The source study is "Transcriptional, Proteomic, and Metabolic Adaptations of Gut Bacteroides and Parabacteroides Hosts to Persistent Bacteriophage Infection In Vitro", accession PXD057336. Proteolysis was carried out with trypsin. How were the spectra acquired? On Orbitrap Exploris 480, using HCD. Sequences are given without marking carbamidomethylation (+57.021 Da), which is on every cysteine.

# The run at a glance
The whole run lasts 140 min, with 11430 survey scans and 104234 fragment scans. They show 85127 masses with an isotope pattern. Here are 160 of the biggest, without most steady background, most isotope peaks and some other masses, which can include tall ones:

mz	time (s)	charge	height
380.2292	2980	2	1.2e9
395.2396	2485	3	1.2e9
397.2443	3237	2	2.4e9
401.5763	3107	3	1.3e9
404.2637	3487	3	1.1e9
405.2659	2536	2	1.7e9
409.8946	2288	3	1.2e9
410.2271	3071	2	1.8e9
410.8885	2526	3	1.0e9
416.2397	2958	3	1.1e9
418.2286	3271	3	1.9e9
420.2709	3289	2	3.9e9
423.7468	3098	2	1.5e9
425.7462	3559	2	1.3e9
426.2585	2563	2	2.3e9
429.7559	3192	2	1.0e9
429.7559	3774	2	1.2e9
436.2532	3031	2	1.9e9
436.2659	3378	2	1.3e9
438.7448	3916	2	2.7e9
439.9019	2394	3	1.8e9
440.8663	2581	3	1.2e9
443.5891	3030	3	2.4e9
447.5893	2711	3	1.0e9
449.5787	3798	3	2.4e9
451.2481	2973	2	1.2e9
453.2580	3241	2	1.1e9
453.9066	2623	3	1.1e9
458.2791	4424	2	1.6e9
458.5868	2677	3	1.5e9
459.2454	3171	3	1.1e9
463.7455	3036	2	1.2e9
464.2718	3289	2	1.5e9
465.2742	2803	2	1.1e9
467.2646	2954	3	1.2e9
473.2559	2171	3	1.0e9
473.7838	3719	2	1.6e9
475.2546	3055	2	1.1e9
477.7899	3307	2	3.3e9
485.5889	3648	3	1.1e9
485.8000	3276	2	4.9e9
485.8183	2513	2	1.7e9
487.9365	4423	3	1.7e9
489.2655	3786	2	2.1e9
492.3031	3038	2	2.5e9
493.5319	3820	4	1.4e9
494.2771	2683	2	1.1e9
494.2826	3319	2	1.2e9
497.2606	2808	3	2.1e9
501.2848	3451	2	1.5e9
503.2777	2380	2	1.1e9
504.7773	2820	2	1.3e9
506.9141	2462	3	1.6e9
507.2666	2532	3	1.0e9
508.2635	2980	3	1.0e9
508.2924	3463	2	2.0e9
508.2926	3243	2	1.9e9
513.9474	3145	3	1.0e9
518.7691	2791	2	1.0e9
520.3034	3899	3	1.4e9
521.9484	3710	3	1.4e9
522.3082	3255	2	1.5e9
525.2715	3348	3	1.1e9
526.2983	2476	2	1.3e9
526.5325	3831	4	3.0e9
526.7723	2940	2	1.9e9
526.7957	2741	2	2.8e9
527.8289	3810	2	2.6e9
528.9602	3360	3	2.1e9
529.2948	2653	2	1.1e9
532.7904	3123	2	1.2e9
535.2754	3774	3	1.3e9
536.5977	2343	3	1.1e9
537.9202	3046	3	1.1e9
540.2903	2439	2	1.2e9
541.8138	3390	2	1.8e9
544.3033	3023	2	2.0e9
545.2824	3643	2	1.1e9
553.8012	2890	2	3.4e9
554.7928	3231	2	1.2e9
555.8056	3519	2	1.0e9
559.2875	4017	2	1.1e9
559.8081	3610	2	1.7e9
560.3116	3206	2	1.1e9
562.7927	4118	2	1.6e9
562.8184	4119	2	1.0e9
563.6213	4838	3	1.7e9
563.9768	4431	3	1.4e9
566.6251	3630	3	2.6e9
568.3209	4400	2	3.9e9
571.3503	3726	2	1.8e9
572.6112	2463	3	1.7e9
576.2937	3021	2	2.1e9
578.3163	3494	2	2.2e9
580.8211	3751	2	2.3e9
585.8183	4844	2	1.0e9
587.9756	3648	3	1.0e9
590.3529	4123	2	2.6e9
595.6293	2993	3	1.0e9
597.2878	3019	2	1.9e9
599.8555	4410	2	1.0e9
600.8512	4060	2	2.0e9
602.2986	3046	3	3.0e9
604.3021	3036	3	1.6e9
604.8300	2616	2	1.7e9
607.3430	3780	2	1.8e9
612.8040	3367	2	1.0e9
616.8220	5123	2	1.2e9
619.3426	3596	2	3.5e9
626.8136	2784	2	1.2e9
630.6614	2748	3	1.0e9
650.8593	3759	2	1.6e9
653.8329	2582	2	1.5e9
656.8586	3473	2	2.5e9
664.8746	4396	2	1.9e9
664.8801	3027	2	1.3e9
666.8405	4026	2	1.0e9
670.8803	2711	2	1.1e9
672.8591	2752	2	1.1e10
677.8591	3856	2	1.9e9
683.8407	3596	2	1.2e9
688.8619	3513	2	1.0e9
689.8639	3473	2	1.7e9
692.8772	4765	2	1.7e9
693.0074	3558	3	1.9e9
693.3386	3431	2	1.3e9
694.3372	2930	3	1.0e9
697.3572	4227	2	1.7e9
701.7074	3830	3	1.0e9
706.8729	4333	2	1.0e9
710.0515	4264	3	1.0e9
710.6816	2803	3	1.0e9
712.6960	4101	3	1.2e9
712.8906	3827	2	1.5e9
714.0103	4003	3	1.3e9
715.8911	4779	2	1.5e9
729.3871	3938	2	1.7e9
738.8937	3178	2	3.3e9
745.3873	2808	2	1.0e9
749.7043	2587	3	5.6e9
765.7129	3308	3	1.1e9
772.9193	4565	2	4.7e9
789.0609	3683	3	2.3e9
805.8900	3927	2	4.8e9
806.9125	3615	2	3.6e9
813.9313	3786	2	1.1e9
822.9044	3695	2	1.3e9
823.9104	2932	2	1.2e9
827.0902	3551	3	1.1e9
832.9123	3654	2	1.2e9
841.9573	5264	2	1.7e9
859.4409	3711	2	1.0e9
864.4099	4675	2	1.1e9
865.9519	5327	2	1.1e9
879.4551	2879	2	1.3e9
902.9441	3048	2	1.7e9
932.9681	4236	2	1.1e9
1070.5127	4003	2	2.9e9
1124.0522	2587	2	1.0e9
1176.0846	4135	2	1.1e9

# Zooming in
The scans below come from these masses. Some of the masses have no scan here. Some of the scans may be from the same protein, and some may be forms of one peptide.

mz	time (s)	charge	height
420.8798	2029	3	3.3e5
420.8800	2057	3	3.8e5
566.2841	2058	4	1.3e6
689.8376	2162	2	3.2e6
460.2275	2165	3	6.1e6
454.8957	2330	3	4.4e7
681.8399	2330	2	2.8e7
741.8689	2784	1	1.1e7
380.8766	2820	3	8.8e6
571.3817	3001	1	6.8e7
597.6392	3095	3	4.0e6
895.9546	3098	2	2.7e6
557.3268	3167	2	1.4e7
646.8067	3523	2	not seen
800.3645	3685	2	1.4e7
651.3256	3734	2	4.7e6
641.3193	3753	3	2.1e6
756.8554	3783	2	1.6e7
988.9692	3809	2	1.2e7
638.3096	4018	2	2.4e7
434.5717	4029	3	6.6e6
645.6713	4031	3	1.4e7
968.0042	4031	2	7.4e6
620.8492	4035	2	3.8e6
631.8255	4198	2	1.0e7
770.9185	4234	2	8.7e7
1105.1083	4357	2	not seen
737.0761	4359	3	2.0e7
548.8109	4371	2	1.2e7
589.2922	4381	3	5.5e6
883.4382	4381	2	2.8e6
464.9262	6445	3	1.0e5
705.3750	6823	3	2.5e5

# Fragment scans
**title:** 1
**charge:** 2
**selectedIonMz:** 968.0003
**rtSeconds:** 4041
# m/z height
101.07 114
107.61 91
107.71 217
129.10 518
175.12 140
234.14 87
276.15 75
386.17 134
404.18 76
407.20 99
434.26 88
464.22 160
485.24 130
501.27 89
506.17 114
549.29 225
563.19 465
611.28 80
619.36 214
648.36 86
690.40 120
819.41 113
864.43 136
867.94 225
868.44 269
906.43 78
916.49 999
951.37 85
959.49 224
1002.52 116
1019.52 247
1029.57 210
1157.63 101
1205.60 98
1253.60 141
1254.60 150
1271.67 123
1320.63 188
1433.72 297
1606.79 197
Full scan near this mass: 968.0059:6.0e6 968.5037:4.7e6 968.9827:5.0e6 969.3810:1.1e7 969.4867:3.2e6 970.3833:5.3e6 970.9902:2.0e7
Candidate: SLKGDYNQLPEAPALYR, 0.99
Source protein: Inosine-uridine preferring nucleoside hydrolase (BILFYP9_03879, A0A6N2WVW5, Bacteroides intestinalis)
Matched peaks: 101.07 imm Q; 175.12 y(1); 501.27 b(5); 619.36 y(5); 690.40 y(6); 867.94 y(15)^2; 868.44 y(15)^2+i; 906.43 b(8); 916.49 y(8); 959.49 parent-NH3^2; 1019.52 b(9); 1029.57 y(9); 1157.63 y(10); 1271.67 y(11); 1606.79 y(14)

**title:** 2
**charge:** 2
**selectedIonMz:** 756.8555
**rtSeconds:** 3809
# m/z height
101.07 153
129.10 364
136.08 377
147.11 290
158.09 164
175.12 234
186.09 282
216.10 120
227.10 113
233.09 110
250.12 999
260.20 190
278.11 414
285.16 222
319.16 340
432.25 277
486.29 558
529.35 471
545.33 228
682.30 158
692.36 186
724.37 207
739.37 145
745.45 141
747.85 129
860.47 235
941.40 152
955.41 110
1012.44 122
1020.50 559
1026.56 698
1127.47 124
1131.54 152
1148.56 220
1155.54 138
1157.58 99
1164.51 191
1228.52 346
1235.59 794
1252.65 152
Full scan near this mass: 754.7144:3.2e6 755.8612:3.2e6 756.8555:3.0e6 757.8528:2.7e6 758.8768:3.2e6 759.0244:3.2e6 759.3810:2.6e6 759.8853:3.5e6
Candidate: NYSQCDSLLLGDK, 0.99
Source protein: FeS cluster assembly protein SufB (sufB, A0A6N2X1N8, Bacteroides intestinalis)
Matched peaks: 101.07 imm Q; 129.10 y(1)-H2O; 136.08 imm Y; 147.11 y(1); 216.10 int(SQ); 250.12 a(2); 278.11 b(2); 319.16 y(3); 432.25 y(4); 545.33 y(5); 745.45 y(7); 747.85 parent-H2O^2; 860.47 y(8); 1020.50 y(9); 1131.54 y(10)-NH3; 1148.56 y(10); 1235.59 y(11)

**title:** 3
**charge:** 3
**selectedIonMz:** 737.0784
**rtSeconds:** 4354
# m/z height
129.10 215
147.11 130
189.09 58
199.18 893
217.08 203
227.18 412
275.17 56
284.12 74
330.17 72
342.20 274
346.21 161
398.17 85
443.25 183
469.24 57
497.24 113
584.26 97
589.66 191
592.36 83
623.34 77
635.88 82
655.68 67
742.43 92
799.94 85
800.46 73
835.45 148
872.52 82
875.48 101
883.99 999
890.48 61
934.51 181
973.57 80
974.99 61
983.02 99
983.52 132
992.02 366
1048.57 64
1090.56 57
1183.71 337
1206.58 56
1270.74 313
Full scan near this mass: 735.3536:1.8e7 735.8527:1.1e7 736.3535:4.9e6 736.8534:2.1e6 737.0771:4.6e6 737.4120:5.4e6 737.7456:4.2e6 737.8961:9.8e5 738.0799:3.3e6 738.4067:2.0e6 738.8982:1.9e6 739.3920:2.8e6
Candidate: LLDTPADNVSPLTGKELVAQK, 0.90
Source protein: Inosine-uridine preferring nucleoside hydrolase (BILFYP9_03879, A0A6N2WVW5, Bacteroides intestinalis)
Matched peaks: 129.10 y(1)-H2O; 147.11 y(1); 189.09 int(DT-CO); 199.18 a(2); 217.08 int(DT); 227.18 b(2); 275.17 y(2); 284.12 int(PAD); 330.17 int(LDT); 342.20 b(3); 346.21 y(3); 398.17 int(PADN); 443.25 b(4); 497.24 int(PADNV); 592.36 y(11)^2; 623.34 y(18)^3; 635.88 y(12)^2; 742.43 y(14)^2; 799.94 y(15)^2; 835.45 y(16)^2; 872.52 y(8); 875.48 y(17)-NH3^2; 883.99 y(17)^2; 934.51 y(18)^2; 973.57 y(9); 983.02 y(19)-H2O^2; 983.52 y(19)-NH3^2; 992.02 y(19)^2; 1048.57 y(20)^2; 1183.71 y(11); 1270.74 y(12)

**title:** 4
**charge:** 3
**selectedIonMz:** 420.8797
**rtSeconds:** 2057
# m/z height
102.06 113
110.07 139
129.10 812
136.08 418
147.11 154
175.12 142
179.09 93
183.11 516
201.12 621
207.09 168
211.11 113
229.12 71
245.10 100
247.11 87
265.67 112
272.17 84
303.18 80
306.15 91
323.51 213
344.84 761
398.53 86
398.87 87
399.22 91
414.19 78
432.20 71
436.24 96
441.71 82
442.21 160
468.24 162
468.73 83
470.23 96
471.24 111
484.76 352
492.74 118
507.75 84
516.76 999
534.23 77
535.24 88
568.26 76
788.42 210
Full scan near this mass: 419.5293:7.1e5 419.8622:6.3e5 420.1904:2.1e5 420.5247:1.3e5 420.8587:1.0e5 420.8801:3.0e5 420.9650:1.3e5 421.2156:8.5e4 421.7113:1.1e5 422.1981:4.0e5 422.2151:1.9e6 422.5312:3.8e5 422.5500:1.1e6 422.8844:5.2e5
Candidate: EVPM(+15.99)EEVKQR, 0.99
Source protein: Octanoyltransferase (lipB, A0A412XZK3, Bacteroides intestinalis)
Matched peaks: 102.06 a(1); 175.12 y(1); 201.12 a(2); 211.11 b(2)-H2O; 229.12 b(2); 265.67 y(4)^2; 303.18 y(2); 344.84 y(8)^3; 436.24 y(7)-CH4SO^2; 468.24 y(7)^2; 484.76 y(8)-CH4SO^2; 507.75 y(8)-H2O^2; 516.76 y(8)^2; 535.24 b(9)-NH3^2; 788.42 y(6)

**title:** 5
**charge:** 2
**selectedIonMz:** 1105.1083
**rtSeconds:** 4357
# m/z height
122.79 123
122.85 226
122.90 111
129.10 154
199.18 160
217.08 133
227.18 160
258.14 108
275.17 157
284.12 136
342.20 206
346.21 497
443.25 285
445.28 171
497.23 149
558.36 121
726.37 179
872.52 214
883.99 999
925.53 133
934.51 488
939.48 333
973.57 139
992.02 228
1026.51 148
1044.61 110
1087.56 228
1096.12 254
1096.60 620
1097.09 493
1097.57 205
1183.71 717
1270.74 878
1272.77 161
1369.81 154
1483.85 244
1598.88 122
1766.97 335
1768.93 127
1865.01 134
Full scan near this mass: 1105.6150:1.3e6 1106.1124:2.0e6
Same neutral mass as scan 3, in a different charge state and at about the same time. The peaks in common include that scan's y(3), y(8), y(9), y(11), y(12), y(17)^2, y(18)^2 and y(19)^2.
Candidate: LLDTPADNVSPLTGKELVAQK, 0.99
Source protein: Inosine-uridine preferring nucleoside hydrolase (BILFYP9_03879, A0A6N2WVW5, Bacteroides intestinalis)
Matched peaks: 129.10 y(1)-H2O; 199.18 a(2); 217.08 int(DT); 227.18 b(2); 258.14 y(2)-NH3; 275.17 y(2); 284.12 int(PAD); 342.20 b(3); 346.21 y(3); 443.25 b(4); 445.28 y(4); 497.23 int(PADNV); 558.36 y(5); 726.37 b(7); 872.52 y(8); 883.99 y(17)^2; 934.51 y(18)^2; 939.48 b(9); 973.57 y(9); 992.02 y(19)^2; 1026.51 b(10); 1096.60 parent-NH3^2; 1183.71 y(11); 1270.74 y(12); 1369.81 y(13); 1483.85 y(14); 1598.88 y(15); 1766.97 y(17)

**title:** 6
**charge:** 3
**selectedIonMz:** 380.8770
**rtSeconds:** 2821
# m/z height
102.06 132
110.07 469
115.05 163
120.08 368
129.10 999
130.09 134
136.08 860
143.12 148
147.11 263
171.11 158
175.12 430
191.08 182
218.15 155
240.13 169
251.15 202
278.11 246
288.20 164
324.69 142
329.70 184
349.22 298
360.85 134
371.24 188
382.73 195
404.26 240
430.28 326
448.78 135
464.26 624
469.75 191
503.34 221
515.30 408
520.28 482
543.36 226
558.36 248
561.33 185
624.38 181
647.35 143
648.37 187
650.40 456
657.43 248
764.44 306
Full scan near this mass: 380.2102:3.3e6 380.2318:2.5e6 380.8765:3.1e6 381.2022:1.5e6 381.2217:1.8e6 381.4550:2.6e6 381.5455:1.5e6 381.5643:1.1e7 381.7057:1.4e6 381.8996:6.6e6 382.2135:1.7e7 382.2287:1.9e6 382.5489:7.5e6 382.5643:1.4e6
Candidate: GGVYNFVTKR, 0.99
Source protein: FeS cluster assembly protein SufB (sufB, A0A6N2X1N8, Bacteroides intestinalis)
Matched peaks: 115.05 b(2); 120.08 imm F; 136.08 imm Y; 175.12 y(1); 382.73 y(6)^2; 404.26 y(3); 464.26 y(7)^2; 503.34 y(4); 650.40 y(5); 764.44 y(6)

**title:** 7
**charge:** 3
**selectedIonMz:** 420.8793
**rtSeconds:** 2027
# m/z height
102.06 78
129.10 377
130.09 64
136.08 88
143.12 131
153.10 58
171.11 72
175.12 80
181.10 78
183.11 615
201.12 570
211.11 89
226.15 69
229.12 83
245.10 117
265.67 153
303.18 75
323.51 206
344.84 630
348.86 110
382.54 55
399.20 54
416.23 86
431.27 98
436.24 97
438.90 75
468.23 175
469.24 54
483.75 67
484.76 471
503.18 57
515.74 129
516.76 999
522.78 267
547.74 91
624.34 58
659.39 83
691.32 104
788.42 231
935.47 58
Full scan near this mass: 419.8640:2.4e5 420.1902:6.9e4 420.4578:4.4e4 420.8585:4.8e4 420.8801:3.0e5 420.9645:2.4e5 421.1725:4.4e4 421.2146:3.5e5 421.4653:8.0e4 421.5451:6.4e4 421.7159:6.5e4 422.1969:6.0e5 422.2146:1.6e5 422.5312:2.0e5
The same precursor as scan 4. Shared peaks include that scan's b(2), y(1), y(2), y(4)^2, y(6), y(7)^2, y(8)^2 and y(8)^3.
Candidate: EVPM(+15.99)EEVKQR, 0.99
Source protein: Octanoyltransferase (lipB, A0A412XZK3, Bacteroides intestinalis)
Matched peaks: 102.06 a(1); 175.12 y(1); 201.12 a(2); 211.11 b(2)-H2O; 229.12 b(2); 265.67 y(4)^2; 303.18 y(2); 344.84 y(8)^3; 431.27 y(3); 436.24 y(7)-CH4SO^2; 468.23 y(7)^2; 484.76 y(8)-CH4SO^2; 503.18 int(PM(+15.99)EE); 516.76 y(8)^2; 659.39 y(5); 788.42 y(6); 935.47 y(7)

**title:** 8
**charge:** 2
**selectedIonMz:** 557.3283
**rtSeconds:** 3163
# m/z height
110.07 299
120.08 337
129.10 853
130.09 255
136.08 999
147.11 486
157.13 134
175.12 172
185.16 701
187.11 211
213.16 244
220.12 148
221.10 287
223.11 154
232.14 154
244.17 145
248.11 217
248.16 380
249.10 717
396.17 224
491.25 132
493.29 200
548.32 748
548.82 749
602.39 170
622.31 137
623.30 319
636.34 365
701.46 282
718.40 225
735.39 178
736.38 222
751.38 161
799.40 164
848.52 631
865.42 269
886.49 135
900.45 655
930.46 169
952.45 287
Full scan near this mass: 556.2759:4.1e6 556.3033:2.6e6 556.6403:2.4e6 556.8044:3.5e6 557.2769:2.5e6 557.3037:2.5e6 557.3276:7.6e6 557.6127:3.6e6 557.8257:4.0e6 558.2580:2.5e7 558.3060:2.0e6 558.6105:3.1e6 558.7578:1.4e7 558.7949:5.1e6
Candidate: QHFVQLLTK, 0.90
Source protein: Inosine-uridine preferring nucleoside hydrolase (BILFYP9_03879, A0A6N2WVW5, Bacteroides intestinalis)
Matched peaks: 110.07 imm H; 120.08 imm F; 129.10 y(1)-H2O; 130.09 y(1)-NH3; 147.11 y(1); 248.11 b(2)-H2O; 248.16 y(2); 249.10 b(2)-NH3; 396.17 b(3)-NH3; 493.29 y(8)^2; 548.32 parent-H2O^2; 548.82 parent-NH3^2; 602.39 y(5); 622.31 b(5)-H2O; 623.30 b(5)-NH3; 701.46 y(6); 735.39 b(6)-H2O; 736.38 b(6)-NH3; 848.52 y(7)

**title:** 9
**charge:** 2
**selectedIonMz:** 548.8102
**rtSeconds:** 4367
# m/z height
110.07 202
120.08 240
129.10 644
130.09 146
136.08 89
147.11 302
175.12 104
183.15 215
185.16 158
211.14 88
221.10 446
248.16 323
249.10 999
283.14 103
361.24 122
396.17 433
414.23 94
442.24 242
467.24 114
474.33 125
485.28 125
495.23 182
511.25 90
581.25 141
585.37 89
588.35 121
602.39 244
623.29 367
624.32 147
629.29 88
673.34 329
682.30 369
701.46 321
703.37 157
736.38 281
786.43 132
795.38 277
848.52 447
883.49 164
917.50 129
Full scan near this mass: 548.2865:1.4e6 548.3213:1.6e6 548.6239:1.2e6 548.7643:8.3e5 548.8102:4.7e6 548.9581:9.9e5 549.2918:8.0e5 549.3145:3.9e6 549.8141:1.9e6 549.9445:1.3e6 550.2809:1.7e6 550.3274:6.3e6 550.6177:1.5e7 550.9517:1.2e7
Compared with scan 8, the neutral mass is about 17.04 Da lighter. Recurring here: scan 8's y(1), y(2), y(5), y(6) and y(7).
Candidate: (-17.03)-QHFVQLLTK, 0.99
Source protein: Inosine-uridine preferring nucleoside hydrolase (BILFYP9_03879, A0A6N2WVW5, Bacteroides intestinalis)
Matched peaks: 110.07 imm H; 120.08 imm F; 129.10 y(1)-H2O; 130.09 y(1)-NH3; 147.11 y(1); 221.10 a(2); 248.16 y(2); 249.10 b(2); 361.24 y(3); 396.17 b(3); 467.24 b(8)-NH3^2; 474.33 y(4); 495.23 b(4); 585.37 y(5)-NH3; 602.39 y(5); 623.29 b(5); 701.46 y(6); 736.38 b(6); 848.52 y(7)
Likely also present: LVPLGMPNVR (2+), giving 175.12 y(1); 485.28 y(4); 673.34 y(6); 786.43 y(7); 883.49 y(8)

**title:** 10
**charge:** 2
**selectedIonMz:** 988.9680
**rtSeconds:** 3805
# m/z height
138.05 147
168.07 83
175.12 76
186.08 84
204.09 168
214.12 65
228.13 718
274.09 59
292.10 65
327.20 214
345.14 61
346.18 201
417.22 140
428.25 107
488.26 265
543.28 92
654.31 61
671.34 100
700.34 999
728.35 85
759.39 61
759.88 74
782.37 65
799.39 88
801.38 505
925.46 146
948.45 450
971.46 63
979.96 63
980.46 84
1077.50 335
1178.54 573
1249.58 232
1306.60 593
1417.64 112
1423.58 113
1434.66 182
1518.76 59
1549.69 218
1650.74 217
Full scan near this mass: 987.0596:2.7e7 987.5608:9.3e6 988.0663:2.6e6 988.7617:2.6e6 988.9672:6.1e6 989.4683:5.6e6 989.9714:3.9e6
Candidate: INVTDQGATEFTPDAAGNR, 0.99
Source protein: Inosine-uridine preferring nucleoside hydrolase (BILFYP9_03879, A0A6N2WVW5, Bacteroides intestinalis)
Matched peaks: 175.12 y(1); 214.12 int(NV); 228.13 b(2); 327.20 b(3); 345.14 int(TDQ); 346.18 y(3); 417.22 y(4); 428.25 b(4); 488.26 y(5); 543.28 b(5); 654.31 b(6)-NH3; 671.34 b(6); 700.34 y(7); 728.35 b(7); 782.37 b(8)-NH3; 799.39 b(8); 801.38 y(8); 948.45 y(9); 979.96 parent-H2O^2; 980.46 parent-NH3^2; 1077.50 y(10); 1178.54 y(11); 1249.58 y(12); 1306.60 y(13); 1417.64 y(14)-NH3; 1434.66 y(14); 1549.69 y(15); 1650.74 y(16)

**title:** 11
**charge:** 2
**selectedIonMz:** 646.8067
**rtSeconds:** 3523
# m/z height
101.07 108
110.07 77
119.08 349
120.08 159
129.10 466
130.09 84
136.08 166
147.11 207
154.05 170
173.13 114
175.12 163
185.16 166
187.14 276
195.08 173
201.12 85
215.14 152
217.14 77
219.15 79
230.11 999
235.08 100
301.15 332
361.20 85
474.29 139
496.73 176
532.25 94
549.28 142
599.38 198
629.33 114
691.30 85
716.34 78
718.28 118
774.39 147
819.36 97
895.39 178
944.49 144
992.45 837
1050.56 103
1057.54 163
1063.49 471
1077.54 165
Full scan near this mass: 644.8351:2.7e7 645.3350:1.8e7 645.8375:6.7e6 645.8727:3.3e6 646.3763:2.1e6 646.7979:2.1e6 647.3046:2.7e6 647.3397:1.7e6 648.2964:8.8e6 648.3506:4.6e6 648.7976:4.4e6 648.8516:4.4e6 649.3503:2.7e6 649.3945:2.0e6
Candidate: SM(+15.99)DEVDPELIK via the M+1 peak, 0.60 or another sequence or form, 0.40
Source protein: FeS cluster assembly protein SufB (sufB, A0A6N2X1N8, Bacteroides intestinalis), if the peptide is right
Matched peaks: 129.10 y(1)-H2O; 130.09 y(1)-NH3; 147.11 y(1); 235.08 b(2); 599.38 y(5); 1057.54 y(9)

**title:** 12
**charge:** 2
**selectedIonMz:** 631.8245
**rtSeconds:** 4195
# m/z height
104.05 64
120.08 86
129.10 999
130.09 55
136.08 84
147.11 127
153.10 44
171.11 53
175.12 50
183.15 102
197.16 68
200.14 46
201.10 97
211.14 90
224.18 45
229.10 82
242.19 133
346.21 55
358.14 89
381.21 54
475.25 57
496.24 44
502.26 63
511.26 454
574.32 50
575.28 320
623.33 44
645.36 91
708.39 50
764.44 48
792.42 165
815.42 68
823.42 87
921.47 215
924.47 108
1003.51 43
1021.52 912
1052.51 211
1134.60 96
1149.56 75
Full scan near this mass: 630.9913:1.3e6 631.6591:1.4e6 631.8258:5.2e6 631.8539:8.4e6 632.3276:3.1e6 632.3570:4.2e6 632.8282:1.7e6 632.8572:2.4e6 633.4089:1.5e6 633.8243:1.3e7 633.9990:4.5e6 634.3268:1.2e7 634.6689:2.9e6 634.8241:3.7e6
Candidate: LPMEFAVEAQK, 0.99
Source protein: FeS cluster assembly protein SufB (sufB, A0A6N2X1N8, Bacteroides intestinalis)
Matched peaks: 104.05 imm M; 120.08 imm F; 129.10 y(1)-H2O; 130.09 y(1)-NH3; 147.11 y(1); 183.15 a(2); 211.14 b(2); 346.21 y(3); 358.14 int(PME); 475.25 y(4); 574.32 y(5); 575.28 y(10)^2; 645.36 y(6); 792.42 y(7); 921.47 y(8); 1052.51 y(9); 1149.56 y(10)
Likely also present: KLPTDLVDSFK (2+), giving 242.19 b(2); 381.21 y(3); 496.24 y(4); 708.39 y(6); 823.42 y(7); 924.47 y(8); 1021.52 y(9); 1134.60 y(10)

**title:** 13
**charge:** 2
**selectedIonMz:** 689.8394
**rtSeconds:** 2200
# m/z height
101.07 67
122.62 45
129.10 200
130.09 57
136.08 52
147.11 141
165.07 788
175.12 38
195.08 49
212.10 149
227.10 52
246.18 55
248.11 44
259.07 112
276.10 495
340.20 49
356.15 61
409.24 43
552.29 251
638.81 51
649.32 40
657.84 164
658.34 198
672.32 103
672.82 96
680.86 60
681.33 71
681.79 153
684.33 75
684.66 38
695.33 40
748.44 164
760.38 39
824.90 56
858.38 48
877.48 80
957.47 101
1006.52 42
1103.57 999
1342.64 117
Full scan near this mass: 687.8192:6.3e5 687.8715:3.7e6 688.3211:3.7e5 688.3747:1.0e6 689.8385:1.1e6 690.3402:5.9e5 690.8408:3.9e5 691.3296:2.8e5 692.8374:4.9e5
Candidate: M(+15.99)QPEEPNKYVK, 0.99
Source protein: FeS cluster assembly protein SufB (sufB, A0A6N2X1N8, Bacteroides intestinalis)
Matched peaks: 101.07 imm Q; 129.10 y(1)-H2O; 130.09 y(1)-NH3; 136.08 imm Y; 147.11 y(1); 212.10 b(2)-CH4SO; 227.10 int(PE); 246.18 y(2); 248.11 a(2); 259.07 b(2)-NH3; 276.10 b(2); 340.20 int(PNK); 356.15 int(PEE); 409.24 y(3); 552.29 y(9)^2; 657.84 parent-CH4SO^2; 658.34 parent-CH4SO^2+i; 695.33 int(PEEPNK); 748.44 y(6); 877.48 y(7); 1006.52 y(8); 1103.57 y(9)

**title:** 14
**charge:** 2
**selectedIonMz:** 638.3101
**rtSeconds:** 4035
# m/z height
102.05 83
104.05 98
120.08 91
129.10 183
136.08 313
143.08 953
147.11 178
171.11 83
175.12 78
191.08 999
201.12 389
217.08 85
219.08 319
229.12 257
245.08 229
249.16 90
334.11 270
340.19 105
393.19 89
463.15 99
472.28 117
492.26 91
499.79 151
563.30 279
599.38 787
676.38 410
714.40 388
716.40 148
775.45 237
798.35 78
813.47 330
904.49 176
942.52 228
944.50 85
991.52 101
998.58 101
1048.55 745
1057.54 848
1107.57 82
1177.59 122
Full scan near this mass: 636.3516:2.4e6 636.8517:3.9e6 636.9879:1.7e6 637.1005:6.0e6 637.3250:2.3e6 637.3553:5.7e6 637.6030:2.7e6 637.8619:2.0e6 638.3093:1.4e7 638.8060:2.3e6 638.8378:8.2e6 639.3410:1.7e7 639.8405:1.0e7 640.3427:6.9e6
Candidate: SMDEVDPELIK, 0.99
Source protein: FeS cluster assembly protein SufB (sufB, A0A6N2X1N8, Bacteroides intestinalis)
Matched peaks: 102.05 imm E; 104.05 imm M; 129.10 y(1)-H2O; 147.11 y(1); 191.08 a(2); 201.12 int(EV-CO); 217.08 int(DE-CO); 219.08 b(2); 229.12 int(EV); 245.08 int(DE); 334.11 b(3); 340.19 int(PEL); 463.15 b(4); 599.38 y(5); 714.40 y(6); 813.47 y(7); 942.52 y(8); 1057.54 y(9)

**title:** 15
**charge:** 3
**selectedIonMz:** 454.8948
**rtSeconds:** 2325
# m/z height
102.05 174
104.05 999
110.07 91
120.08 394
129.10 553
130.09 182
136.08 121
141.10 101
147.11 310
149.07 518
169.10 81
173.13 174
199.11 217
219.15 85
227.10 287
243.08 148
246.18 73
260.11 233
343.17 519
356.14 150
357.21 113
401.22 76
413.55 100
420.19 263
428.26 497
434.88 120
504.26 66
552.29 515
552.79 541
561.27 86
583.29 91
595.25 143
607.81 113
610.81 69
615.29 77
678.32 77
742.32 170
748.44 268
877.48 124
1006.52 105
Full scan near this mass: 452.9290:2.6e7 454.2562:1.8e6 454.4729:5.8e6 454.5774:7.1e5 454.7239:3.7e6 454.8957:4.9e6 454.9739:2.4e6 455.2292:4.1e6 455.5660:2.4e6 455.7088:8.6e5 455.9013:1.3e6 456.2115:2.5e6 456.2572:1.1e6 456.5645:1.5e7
Compared with scan 13, the neutral mass is about 16.00 Da lighter. Recurring here: that scan's y(1), y(2), y(6), y(7), y(8) and y(9)^2. Moved by the same mass: that scan's b(2) to 260.11.
Candidate: MQPEEPNKYVK, 0.99
Source protein: FeS cluster assembly protein SufB (sufB, A0A6N2X1N8, Bacteroides intestinalis)
Matched peaks: 102.05 imm E; 104.05 imm M; 129.10 y(1)-H2O; 130.09 y(1)-NH3; 136.08 imm Y; 147.11 y(1); 243.08 b(2)-NH3; 246.18 y(2); 260.11 b(2); 356.14 int(PEE); 552.29 y(9)^2; 552.79 y(9)^2+i; 607.81 y(10)-NH3^2; 748.44 y(6); 877.48 y(7); 1006.52 y(8)

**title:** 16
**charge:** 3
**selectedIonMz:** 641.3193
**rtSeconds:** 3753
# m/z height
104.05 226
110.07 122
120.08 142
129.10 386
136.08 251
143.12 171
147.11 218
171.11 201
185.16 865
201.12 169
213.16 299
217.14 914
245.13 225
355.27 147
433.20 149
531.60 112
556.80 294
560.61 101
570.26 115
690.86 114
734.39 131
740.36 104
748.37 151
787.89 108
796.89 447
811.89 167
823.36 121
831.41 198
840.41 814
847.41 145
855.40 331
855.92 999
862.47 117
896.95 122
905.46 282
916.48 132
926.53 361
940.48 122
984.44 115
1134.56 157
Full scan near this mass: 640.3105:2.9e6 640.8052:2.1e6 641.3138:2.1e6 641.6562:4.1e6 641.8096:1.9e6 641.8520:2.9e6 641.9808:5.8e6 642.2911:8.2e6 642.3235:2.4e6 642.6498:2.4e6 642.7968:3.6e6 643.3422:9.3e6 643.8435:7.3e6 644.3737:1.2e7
Candidate: LVSPYEGNHMALNYVSK, 0.60 or another sequence or form, 0.40
Source protein: Alpha-galactosidase (rafA_2, A0A6N2VG11, Bacteroides intestinalis), if the peptide is right
Matched peaks: 104.05 imm M; 110.07 imm H; 129.10 y(1)-H2O; 136.08 imm Y; 147.11 y(1); 185.16 a(2); 213.16 b(2); 811.89 y(14)^2; 855.40 y(15)^2

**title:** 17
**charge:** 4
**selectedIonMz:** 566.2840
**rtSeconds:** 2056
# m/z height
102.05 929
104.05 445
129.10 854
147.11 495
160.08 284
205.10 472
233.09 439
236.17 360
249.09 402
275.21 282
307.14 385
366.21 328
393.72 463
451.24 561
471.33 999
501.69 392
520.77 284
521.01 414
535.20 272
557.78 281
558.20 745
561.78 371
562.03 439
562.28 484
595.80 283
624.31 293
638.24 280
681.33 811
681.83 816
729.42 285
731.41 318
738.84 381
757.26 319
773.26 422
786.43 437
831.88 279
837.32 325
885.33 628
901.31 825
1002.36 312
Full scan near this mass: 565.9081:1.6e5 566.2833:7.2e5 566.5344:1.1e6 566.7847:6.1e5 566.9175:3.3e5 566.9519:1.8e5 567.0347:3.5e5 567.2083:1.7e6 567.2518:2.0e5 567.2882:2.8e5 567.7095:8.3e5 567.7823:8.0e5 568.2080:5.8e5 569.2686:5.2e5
Candidate: no confident match

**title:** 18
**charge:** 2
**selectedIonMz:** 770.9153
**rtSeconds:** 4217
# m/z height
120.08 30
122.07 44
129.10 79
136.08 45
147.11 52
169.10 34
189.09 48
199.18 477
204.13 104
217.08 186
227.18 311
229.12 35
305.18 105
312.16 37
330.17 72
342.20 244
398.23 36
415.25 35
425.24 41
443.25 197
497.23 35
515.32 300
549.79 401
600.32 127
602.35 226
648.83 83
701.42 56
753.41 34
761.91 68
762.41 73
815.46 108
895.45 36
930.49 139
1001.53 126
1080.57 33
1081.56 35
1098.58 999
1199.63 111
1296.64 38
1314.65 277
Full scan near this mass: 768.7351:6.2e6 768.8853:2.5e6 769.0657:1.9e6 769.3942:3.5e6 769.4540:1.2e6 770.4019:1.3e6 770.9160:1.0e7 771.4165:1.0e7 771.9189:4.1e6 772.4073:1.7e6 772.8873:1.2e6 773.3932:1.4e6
Relative to scan 5, this peptide measures about 668.39 Da lighter. Shared peaks include that scan's b(2), b(3) and b(4). Moved by the same mass: that scan's y(8) to 204.13 (y(2) here), y(9) to 305.18 (y(3) here), y(11) to 515.32 (y(5) here), y(12) to 602.35 (y(6) here), y(13) to 701.42 (y(7) here).
Candidate: LLDTPADNVSPLTGK, 0.99
Source protein: Inosine-uridine preferring nucleoside hydrolase (BILFYP9_03879, A0A6N2WVW5, Bacteroides intestinalis)
Matched peaks: 129.10 y(1)-H2O; 147.11 y(1); 169.10 int(PA); 189.09 int(DT-CO); 199.18 a(2); 204.13 y(2); 217.08 int(DT); 227.18 b(2); 229.12 int(LD); 305.18 y(3); 312.16 int(LDT-H2O); 330.17 int(LDT); 342.20 b(3); 415.25 a(4); 425.24 b(4)-H2O; 443.25 b(4); 515.32 y(5); 549.79 y(11)^2; 600.32 y(12)^2; 602.35 y(6); 648.83 y(13)-H2O^2; 701.42 y(7); 761.91 parent-H2O^2; 762.41 parent-H2O^2+i; 815.46 y(8); 930.49 y(9); 1001.53 y(10); 1080.57 y(11)-H2O; 1081.56 y(11)-H2O+i; 1098.58 y(11); 1199.63 y(12); 1296.64 y(13)-H2O; 1314.65 y(13)

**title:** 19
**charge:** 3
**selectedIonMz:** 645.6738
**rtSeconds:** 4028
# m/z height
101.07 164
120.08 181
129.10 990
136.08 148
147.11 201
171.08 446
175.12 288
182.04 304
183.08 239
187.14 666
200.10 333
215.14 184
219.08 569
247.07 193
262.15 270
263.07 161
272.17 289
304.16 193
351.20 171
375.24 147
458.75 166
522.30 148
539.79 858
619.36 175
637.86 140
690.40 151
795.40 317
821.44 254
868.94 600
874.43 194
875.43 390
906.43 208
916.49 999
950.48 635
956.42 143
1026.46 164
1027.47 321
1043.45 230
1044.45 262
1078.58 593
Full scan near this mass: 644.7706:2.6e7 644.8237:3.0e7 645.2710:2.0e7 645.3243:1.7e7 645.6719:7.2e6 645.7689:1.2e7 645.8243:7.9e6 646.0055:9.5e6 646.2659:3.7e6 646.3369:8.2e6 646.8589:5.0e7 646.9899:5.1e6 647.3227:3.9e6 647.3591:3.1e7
Same neutral mass as scan 1, at another charge and at about the same time. Shared peaks include scan 1's b(8), y(1), y(5) and y(8).
Candidate: SLKGDYNQLPEAPALYR, 0.90
Source protein: Inosine-uridine preferring nucleoside hydrolase (BILFYP9_03879, A0A6N2WVW5, Bacteroides intestinalis)
Matched peaks: 101.07 imm Q; 136.08 imm Y; 175.12 y(1); 458.75 y(8)^2; 522.30 y(4); 619.36 y(5); 906.43 b(8); 916.49 y(8)

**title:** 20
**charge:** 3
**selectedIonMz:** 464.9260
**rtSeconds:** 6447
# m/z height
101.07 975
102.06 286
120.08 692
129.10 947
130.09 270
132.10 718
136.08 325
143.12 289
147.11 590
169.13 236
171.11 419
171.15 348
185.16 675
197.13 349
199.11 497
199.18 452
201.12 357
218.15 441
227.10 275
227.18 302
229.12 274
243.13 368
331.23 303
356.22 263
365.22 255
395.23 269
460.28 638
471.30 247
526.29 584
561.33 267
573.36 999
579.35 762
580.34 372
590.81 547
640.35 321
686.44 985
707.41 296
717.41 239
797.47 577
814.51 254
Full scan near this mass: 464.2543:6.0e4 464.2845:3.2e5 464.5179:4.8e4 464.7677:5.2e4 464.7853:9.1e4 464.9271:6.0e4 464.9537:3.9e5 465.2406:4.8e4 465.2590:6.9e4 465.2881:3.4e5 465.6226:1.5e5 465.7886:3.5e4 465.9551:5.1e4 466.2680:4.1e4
Candidate: not identified
Part of the spectrum fits: TPPVAIQLLELAK (3+), giving 147.11 y(1); 199.11 b(2); 218.15 y(2); 331.23 y(3); 395.23 b(4); 460.28 y(4); 573.36 y(5); 579.35 b(6); 686.44 y(6); 707.41 b(7); 814.51 y(7)

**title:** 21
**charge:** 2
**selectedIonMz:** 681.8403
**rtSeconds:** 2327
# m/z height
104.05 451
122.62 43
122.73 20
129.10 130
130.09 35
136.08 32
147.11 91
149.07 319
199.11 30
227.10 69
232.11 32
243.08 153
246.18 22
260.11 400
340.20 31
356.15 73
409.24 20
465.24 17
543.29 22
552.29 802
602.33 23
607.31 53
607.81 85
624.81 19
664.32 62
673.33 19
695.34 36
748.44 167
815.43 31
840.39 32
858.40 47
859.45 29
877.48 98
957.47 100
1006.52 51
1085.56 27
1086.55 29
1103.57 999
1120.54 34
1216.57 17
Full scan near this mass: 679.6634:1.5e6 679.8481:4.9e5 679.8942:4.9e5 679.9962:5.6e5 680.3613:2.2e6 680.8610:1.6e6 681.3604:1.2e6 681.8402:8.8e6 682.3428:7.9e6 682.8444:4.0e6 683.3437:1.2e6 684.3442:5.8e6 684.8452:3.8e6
The same neutral mass as scan 15, at another charge and at about the same time. The peaks in common include that scan's b(2), y(1), y(2), y(6), y(7), y(8) and y(9)^2.
Candidate: MQPEEPNKYVK, 0.99
Source protein: FeS cluster assembly protein SufB (sufB, A0A6N2X1N8, Bacteroides intestinalis)
Matched peaks: 104.05 imm M; 129.10 y(1)-H2O; 130.09 y(1)-NH3; 136.08 imm Y; 147.11 y(1); 199.11 int(PE-CO); 227.10 int(PE); 232.11 a(2); 243.08 b(2)-NH3; 246.18 y(2); 260.11 b(2); 340.20 int(PNK); 356.15 int(PEE); 409.24 y(3); 543.29 y(9)-H2O^2; 552.29 y(9)^2; 602.33 int(PNKYV); 607.31 y(10)-H2O^2; 607.81 y(10)-NH3^2; 673.33 parent-NH3^2; 695.34 int(PEEPNK); 748.44 y(6); 877.48 y(7); 1006.52 y(8); 1085.56 y(9)-H2O; 1086.55 y(9)-NH3; 1103.57 y(9); 1216.57 b(10)

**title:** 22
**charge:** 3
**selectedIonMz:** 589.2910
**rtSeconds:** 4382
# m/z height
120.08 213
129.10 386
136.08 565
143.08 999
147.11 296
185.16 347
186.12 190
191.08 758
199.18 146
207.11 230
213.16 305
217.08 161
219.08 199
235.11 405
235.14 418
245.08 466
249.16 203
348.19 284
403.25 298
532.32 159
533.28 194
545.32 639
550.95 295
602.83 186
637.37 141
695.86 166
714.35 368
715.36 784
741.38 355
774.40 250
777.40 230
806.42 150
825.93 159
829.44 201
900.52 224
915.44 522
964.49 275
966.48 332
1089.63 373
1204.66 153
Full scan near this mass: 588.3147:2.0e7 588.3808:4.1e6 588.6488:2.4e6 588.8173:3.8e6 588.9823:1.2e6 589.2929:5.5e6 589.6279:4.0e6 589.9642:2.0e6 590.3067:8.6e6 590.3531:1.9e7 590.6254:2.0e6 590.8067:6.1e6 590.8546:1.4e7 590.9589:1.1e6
Against scan 14, the neutral mass is about 490.25 Da heavier. The peaks in common include that scan's b(2) and y(1). Moved by the same mass: scan 14's y(5) to 1089.63 (y(9) here), y(6) to 1204.66 (y(10) here).
Candidate: SMDEVDPELIKTFNK, 0.90
Source protein: FeS cluster assembly protein SufB (sufB, A0A6N2X1N8, Bacteroides intestinalis)
Matched peaks: 120.08 imm F; 129.10 y(1)-H2O; 147.11 y(1); 191.08 a(2); 219.08 b(2); 545.32 y(9)^2; 602.83 y(10)^2; 637.37 y(5); 774.40 y(13)^2; 1089.63 y(9); 1204.66 y(10)

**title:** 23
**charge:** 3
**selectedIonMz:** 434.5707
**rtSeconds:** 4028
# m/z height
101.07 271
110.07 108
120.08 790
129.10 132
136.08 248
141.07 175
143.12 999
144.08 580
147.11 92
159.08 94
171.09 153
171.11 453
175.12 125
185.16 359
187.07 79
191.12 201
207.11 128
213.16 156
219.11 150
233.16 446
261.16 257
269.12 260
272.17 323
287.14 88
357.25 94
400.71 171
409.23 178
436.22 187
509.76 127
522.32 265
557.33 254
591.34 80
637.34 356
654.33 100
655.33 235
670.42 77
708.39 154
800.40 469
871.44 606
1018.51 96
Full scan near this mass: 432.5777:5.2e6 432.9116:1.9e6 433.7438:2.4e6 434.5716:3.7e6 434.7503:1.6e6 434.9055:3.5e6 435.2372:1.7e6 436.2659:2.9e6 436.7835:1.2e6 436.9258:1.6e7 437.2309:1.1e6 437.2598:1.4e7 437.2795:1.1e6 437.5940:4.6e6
Candidate: AVLFAYDIHPR, 0.99
Source protein: Alpha-galactosidase (rafA_2, A0A6N2VG11, Bacteroides intestinalis)
Matched peaks: 110.07 imm H; 120.08 imm F; 136.08 imm Y; 143.12 a(2); 171.11 b(2); 175.12 y(1); 185.16 int(VL-CO); 191.12 int(FA-CO); 213.16 int(VL); 219.11 int(FA); 233.16 int(LF-CO); 261.16 int(LF); 272.17 y(2); 400.71 y(6)^2; 409.23 y(3); 436.22 y(7)^2; 509.76 y(8)^2; 522.32 y(4); 637.34 y(5); 800.40 y(6); 871.44 y(7); 1018.51 y(8)

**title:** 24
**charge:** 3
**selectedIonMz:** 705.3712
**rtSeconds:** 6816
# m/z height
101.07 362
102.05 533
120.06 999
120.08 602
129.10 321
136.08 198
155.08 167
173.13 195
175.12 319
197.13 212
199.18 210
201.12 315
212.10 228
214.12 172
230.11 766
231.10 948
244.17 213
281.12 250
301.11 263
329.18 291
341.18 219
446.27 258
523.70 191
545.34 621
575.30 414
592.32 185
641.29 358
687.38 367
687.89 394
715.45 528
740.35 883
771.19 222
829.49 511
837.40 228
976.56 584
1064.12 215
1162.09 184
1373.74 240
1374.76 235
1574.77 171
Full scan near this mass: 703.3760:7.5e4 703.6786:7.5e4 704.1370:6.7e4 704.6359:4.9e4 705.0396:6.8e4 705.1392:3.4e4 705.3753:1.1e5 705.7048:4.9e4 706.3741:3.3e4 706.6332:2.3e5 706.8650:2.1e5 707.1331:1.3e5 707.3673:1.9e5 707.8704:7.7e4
Candidate: unassigned

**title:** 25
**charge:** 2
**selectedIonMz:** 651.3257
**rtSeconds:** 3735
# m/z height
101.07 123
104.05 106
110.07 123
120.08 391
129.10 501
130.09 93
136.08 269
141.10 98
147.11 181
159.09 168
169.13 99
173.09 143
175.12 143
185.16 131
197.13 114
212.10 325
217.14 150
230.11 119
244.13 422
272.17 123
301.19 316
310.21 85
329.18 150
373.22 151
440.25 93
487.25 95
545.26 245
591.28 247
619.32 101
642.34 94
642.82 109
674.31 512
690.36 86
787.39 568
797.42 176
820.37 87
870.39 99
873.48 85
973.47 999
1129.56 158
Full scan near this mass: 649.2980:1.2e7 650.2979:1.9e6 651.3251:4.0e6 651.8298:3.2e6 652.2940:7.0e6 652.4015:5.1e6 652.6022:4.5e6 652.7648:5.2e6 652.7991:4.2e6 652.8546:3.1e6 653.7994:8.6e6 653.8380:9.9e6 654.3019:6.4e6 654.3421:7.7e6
Candidate: ATGVWLEGDTPR, 0.99
Source protein: Octanoyltransferase (lipB, A0A412XZK3, Bacteroides intestinalis)
Matched peaks: 159.09 imm W; 173.09 b(2); 175.12 y(1); 212.10 b(3)-H2O; 230.11 b(3); 272.17 y(2); 301.19 a(4); 329.18 b(4); 373.22 y(3); 545.26 y(5); 642.82 parent-NH3^2; 674.31 y(6); 787.39 y(7); 973.47 y(8); 1129.56 y(10)

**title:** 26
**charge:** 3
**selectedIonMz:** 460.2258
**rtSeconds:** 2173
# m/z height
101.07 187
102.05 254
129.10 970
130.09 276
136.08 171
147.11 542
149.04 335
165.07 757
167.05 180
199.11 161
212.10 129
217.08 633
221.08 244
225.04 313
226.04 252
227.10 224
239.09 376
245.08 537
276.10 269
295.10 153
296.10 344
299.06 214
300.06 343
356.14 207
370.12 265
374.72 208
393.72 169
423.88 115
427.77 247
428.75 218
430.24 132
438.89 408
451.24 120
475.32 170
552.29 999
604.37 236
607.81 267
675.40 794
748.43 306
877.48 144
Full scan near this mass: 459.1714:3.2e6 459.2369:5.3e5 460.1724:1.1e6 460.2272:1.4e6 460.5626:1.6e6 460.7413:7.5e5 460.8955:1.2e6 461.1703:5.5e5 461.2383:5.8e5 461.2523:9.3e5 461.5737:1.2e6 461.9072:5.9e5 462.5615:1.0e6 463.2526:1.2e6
Same neutral mass as scan 13, in a different charge state and at about the same time. Shared peaks include that scan's b(2), y(1), y(6), y(7) and y(9)^2.
Candidate: M(+15.99)QPEEPNKYVK, 0.90
Source protein: FeS cluster assembly protein SufB (sufB, A0A6N2X1N8, Bacteroides intestinalis)
Matched peaks: 101.07 imm Q; 102.05 imm E; 129.10 y(1)-H2O; 130.09 y(1)-NH3; 136.08 imm Y; 147.11 y(1); 212.10 b(2)-CH4SO; 276.10 b(2); 356.14 int(PEE); 374.72 y(6)^2; 430.24 y(7)-H2O^2; 438.89 parent-CH4SO^3; 552.29 y(9)^2; 607.81 y(10)-NH3^2; 748.43 y(6); 877.48 y(7)

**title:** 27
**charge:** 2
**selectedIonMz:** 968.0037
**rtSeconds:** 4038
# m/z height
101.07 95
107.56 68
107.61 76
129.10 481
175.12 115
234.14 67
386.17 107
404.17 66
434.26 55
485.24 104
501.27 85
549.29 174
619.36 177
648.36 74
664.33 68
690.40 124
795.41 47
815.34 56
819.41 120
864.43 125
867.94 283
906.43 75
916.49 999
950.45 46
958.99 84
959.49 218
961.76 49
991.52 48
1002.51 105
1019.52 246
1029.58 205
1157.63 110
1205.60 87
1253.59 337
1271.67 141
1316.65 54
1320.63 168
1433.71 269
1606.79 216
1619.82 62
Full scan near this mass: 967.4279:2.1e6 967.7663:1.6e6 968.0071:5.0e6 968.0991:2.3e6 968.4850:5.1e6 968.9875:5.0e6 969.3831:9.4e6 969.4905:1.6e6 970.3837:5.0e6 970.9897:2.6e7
Same neutral mass as scan 19, in a different charge state and at about the same time. The peaks in common include that scan's b(8), y(1), y(5) and y(8).
Candidate: SLKGDYNQLPEAPALYR, 0.99
Source protein: Inosine-uridine preferring nucleoside hydrolase (BILFYP9_03879, A0A6N2WVW5, Bacteroides intestinalis)
Matched peaks: 101.07 imm Q; 175.12 y(1); 501.27 b(5); 619.36 y(5); 664.33 b(6); 690.40 y(6); 867.94 y(15)^2; 906.43 b(8); 916.49 y(8); 958.99 parent-H2O^2; 959.49 parent-NH3^2; 991.52 a(9); 1019.52 b(9); 1029.58 y(9); 1157.63 y(10); 1271.67 y(11); 1316.65 b(12); 1606.79 y(14)

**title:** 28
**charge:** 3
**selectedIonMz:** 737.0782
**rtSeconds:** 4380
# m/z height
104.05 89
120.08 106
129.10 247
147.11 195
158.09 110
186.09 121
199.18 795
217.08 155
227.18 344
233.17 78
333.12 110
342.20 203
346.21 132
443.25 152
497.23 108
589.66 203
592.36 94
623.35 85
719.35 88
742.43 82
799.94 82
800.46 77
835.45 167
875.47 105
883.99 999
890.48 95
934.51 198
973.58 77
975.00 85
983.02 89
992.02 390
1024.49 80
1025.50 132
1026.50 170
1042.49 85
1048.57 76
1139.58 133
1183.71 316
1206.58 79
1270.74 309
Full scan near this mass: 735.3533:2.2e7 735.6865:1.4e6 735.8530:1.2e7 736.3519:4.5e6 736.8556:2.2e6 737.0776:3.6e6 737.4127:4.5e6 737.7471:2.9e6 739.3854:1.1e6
Same precursor as scan 3 and at about the same time. Shared peaks include scan 3's y(11)^2, y(12), y(14)^2, y(15)^2, y(17)^2, y(18)^2, y(19)^2 and y(20)^2.
Candidate: LLDTPADNVSPLTGKELVAQK, 0.90
Source protein: Inosine-uridine preferring nucleoside hydrolase (BILFYP9_03879, A0A6N2WVW5, Bacteroides intestinalis)
Matched peaks: 129.10 y(1)-H2O; 147.11 y(1); 199.18 a(2); 217.08 int(DT); 227.18 b(2); 342.20 b(3); 346.21 y(3); 443.25 b(4); 497.23 int(PADNV); 592.36 y(11)^2; 742.43 y(14)^2; 799.94 y(15)^2; 875.47 y(17)-NH3^2; 883.99 y(17)^2; 934.51 y(18)^2; 973.58 y(9); 983.02 y(19)-H2O^2; 992.02 y(19)^2; 1048.57 y(20)^2; 1183.71 y(11); 1270.74 y(12)

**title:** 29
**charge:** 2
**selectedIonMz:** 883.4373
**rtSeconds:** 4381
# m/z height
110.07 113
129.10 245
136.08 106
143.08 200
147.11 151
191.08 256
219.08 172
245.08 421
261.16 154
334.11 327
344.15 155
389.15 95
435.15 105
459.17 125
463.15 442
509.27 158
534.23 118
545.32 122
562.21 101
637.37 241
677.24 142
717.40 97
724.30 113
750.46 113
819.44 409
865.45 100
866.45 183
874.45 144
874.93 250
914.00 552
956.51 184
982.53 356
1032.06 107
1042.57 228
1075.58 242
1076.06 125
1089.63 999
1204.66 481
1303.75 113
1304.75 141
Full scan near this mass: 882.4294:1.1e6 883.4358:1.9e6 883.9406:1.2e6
The same neutral mass as scan 22, in a different charge state and at about the same time. The peaks in common include scan 22's b(2), y(1), y(5), y(9), y(9)^2 and y(10).
Candidate: SMDEVDPELIKTFNK, 0.99
Source protein: FeS cluster assembly protein SufB (sufB, A0A6N2X1N8, Bacteroides intestinalis)
Matched peaks: 129.10 y(1)-H2O; 147.11 y(1); 191.08 a(2); 219.08 b(2); 245.08 int(DE); 261.16 y(2); 334.11 b(3); 344.15 int(DEV); 435.15 a(4); 459.17 int(DEVD); 463.15 b(4); 509.27 y(4); 534.23 a(5); 545.32 y(9)^2; 562.21 b(5); 637.37 y(5); 677.24 b(6); 1089.63 y(9); 1204.66 y(10)

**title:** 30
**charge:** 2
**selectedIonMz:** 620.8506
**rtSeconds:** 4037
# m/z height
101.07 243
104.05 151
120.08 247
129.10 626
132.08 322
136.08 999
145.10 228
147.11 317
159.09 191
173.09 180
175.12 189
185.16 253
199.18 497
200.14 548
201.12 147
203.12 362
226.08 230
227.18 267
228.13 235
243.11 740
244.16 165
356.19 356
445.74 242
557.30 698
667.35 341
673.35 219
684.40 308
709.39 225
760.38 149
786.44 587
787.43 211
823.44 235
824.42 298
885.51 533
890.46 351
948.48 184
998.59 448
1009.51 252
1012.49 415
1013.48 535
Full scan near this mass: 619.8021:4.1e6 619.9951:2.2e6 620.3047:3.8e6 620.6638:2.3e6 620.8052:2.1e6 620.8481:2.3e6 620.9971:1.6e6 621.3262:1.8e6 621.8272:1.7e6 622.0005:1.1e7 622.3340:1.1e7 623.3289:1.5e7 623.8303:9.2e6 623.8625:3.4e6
Candidate: NQLVLDLSNPK, 0.99
Source protein: Alpha-galactosidase (rafA_2, A0A6N2VG11, Bacteroides intestinalis)
Matched peaks: 101.07 imm Q; 129.10 y(1)-H2O; 147.11 y(1); 226.08 b(2)-NH3; 243.11 b(2); 244.16 y(2); 356.19 b(3); 673.35 y(6); 786.44 y(7); 885.51 y(8); 998.59 y(9)

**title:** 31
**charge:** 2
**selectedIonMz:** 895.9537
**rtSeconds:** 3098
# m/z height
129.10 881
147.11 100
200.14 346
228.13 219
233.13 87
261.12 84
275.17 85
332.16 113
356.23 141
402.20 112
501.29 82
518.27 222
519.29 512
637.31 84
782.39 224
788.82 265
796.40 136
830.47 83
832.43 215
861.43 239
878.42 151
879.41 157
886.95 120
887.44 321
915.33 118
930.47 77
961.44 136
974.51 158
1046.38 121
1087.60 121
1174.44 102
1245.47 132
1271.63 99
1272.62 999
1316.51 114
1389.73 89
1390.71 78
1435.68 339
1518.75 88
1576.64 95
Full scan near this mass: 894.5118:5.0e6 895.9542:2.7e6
Candidate: SGKEGNMLLSEEQLQK, 0.90
Source protein: Octanoyltransferase (lipB, A0A412XZK3, Bacteroides intestinalis)
Matched peaks: 129.10 y(1)-H2O; 147.11 y(1); 275.17 y(2); 402.20 b(4); 861.43 y(7); 886.95 parent-H2O^2; 887.44 parent-NH3^2; 930.47 b(9); 974.51 y(8); 1087.60 y(9); 1518.75 y(13)

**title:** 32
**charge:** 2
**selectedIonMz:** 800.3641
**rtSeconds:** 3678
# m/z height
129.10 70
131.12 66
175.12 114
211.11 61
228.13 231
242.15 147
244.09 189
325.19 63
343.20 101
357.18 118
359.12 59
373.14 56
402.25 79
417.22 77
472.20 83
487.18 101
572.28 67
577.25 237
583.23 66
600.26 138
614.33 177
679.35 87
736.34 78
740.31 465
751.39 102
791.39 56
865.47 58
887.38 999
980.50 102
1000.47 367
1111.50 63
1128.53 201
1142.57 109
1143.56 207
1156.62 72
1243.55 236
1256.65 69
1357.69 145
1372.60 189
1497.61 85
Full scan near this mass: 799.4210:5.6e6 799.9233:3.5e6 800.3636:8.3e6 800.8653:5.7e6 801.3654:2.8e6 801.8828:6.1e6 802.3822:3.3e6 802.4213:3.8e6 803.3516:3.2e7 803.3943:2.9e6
Candidate: INEDQIFYCNQR, 0.99
Source protein: FeS cluster assembly protein SufB (sufB, A0A6N2X1N8, Bacteroides intestinalis)
Matched peaks: 175.12 y(1); 211.11 b(2)-NH3; 228.13 b(2); 244.09 int(NE); 357.18 b(3); 359.12 int(NED); 373.14 int(EDQ); 417.22 y(3); 472.20 b(4); 487.18 int(NEDQ); 577.25 y(4); 583.23 b(5)-NH3; 600.26 b(5); 740.31 y(5); 887.38 y(6); 1000.47 y(7); 1111.50 y(8)-NH3; 1128.53 y(8); 1243.55 y(9); 1372.60 y(10)
Likely also present: LQTIYDIHPDGAVR (2+), giving 242.15 b(2); 343.20 b(3); 402.25 y(4); 614.33 y(6); 751.39 y(7)

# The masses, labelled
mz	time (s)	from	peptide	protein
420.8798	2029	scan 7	EVPM(+15.99)EEVKQR	lipB
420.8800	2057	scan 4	EVPM(+15.99)EEVKQR	lipB
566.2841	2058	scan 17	unknown	-
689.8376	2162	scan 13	M(+15.99)QPEEPNKYVK	sufB
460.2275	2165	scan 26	M(+15.99)QPEEPNKYVK	sufB
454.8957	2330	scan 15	MQPEEPNKYVK	sufB
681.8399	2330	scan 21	MQPEEPNKYVK	sufB
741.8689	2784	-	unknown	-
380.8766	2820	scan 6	GGVYNFVTKR	sufB
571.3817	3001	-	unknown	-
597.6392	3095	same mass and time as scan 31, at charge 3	SGKEGNMLLSEEQLQK	lipB
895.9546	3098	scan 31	SGKEGNMLLSEEQLQK	lipB
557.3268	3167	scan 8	QHFVQLLTK	Inosine-uridine preferring nucleoside hydrolase (A0A6N2WVW5)
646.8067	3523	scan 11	SM(+15.99)DEVDPELIK via the M+1 peak (uncertain)	sufB, if the peptide is right
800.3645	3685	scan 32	INEDQIFYCNQR	sufB
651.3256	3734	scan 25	ATGVWLEGDTPR	lipB
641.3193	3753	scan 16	LVSPYEGNHMALNYVSK (uncertain)	Alpha-galactosidase (A0A6N2VG11), if the peptide is right
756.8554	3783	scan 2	NYSQCDSLLLGDK	sufB
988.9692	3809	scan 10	INVTDQGATEFTPDAAGNR	Inosine-uridine preferring nucleoside hydrolase (A0A6N2WVW5)
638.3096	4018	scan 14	SMDEVDPELIK	sufB
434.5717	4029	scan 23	AVLFAYDIHPR	Alpha-galactosidase (A0A6N2VG11)
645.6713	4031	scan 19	SLKGDYNQLPEAPALYR	Inosine-uridine preferring nucleoside hydrolase (A0A6N2WVW5)
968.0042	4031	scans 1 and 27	SLKGDYNQLPEAPALYR	Inosine-uridine preferring nucleoside hydrolase (A0A6N2WVW5)
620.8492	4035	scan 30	NQLVLDLSNPK	Alpha-galactosidase (A0A6N2VG11)
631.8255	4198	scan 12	LPMEFAVEAQK	sufB
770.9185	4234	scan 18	LLDTPADNVSPLTGK	Inosine-uridine preferring nucleoside hydrolase (A0A6N2WVW5)
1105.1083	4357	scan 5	LLDTPADNVSPLTGKELVAQK	Inosine-uridine preferring nucleoside hydrolase (A0A6N2WVW5)
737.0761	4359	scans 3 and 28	LLDTPADNVSPLTGKELVAQK	Inosine-uridine preferring nucleoside hydrolase (A0A6N2WVW5)
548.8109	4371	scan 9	(-17.03)-QHFVQLLTK	Inosine-uridine preferring nucleoside hydrolase (A0A6N2WVW5)
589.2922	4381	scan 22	SMDEVDPELIKTFNK	sufB
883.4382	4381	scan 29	SMDEVDPELIKTFNK	sufB
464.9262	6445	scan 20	unknown	-
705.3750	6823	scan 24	unknown	-

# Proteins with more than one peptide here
- Scans 1, 3, 5, 8, 9, 10, 18, 19, 27 and 28: 5 peptides of Inosine-uridine preferring nucleoside hydrolase (BILFYP9_03879, A0A6N2WVW5, Bacteroides intestinalis). These scans cover residues 131-147, 172-192, 301-319 and 334-342 of its 349 residues.
- Scans 2, 6, 12, 13, 14, 15, 21, 22, 26, 29 and 32: 7 peptides of FeS cluster assembly protein SufB (sufB, A0A6N2X1N8, Bacteroides intestinalis). These scans cover residues 1-11, 101-115, 285-294, 391-403, 430-441 and 464-474 of its 485 residues. Scan 11 may belong here too.
- Scans 4, 7, 25 and 31: 3 peptides of Octanoyltransferase (lipB, A0A412XZK3, Bacteroides intestinalis). These scans cover residues 55-70, 135-146 and 200-209 of its 220 residues.
- Scans 23 and 30: 2 peptides of Alpha-galactosidase (rafA_2, A0A6N2VG11, Bacteroides intestinalis). These scans cover residues 438-448 and 650-660 of its 729 residues. Scan 16 may belong here too.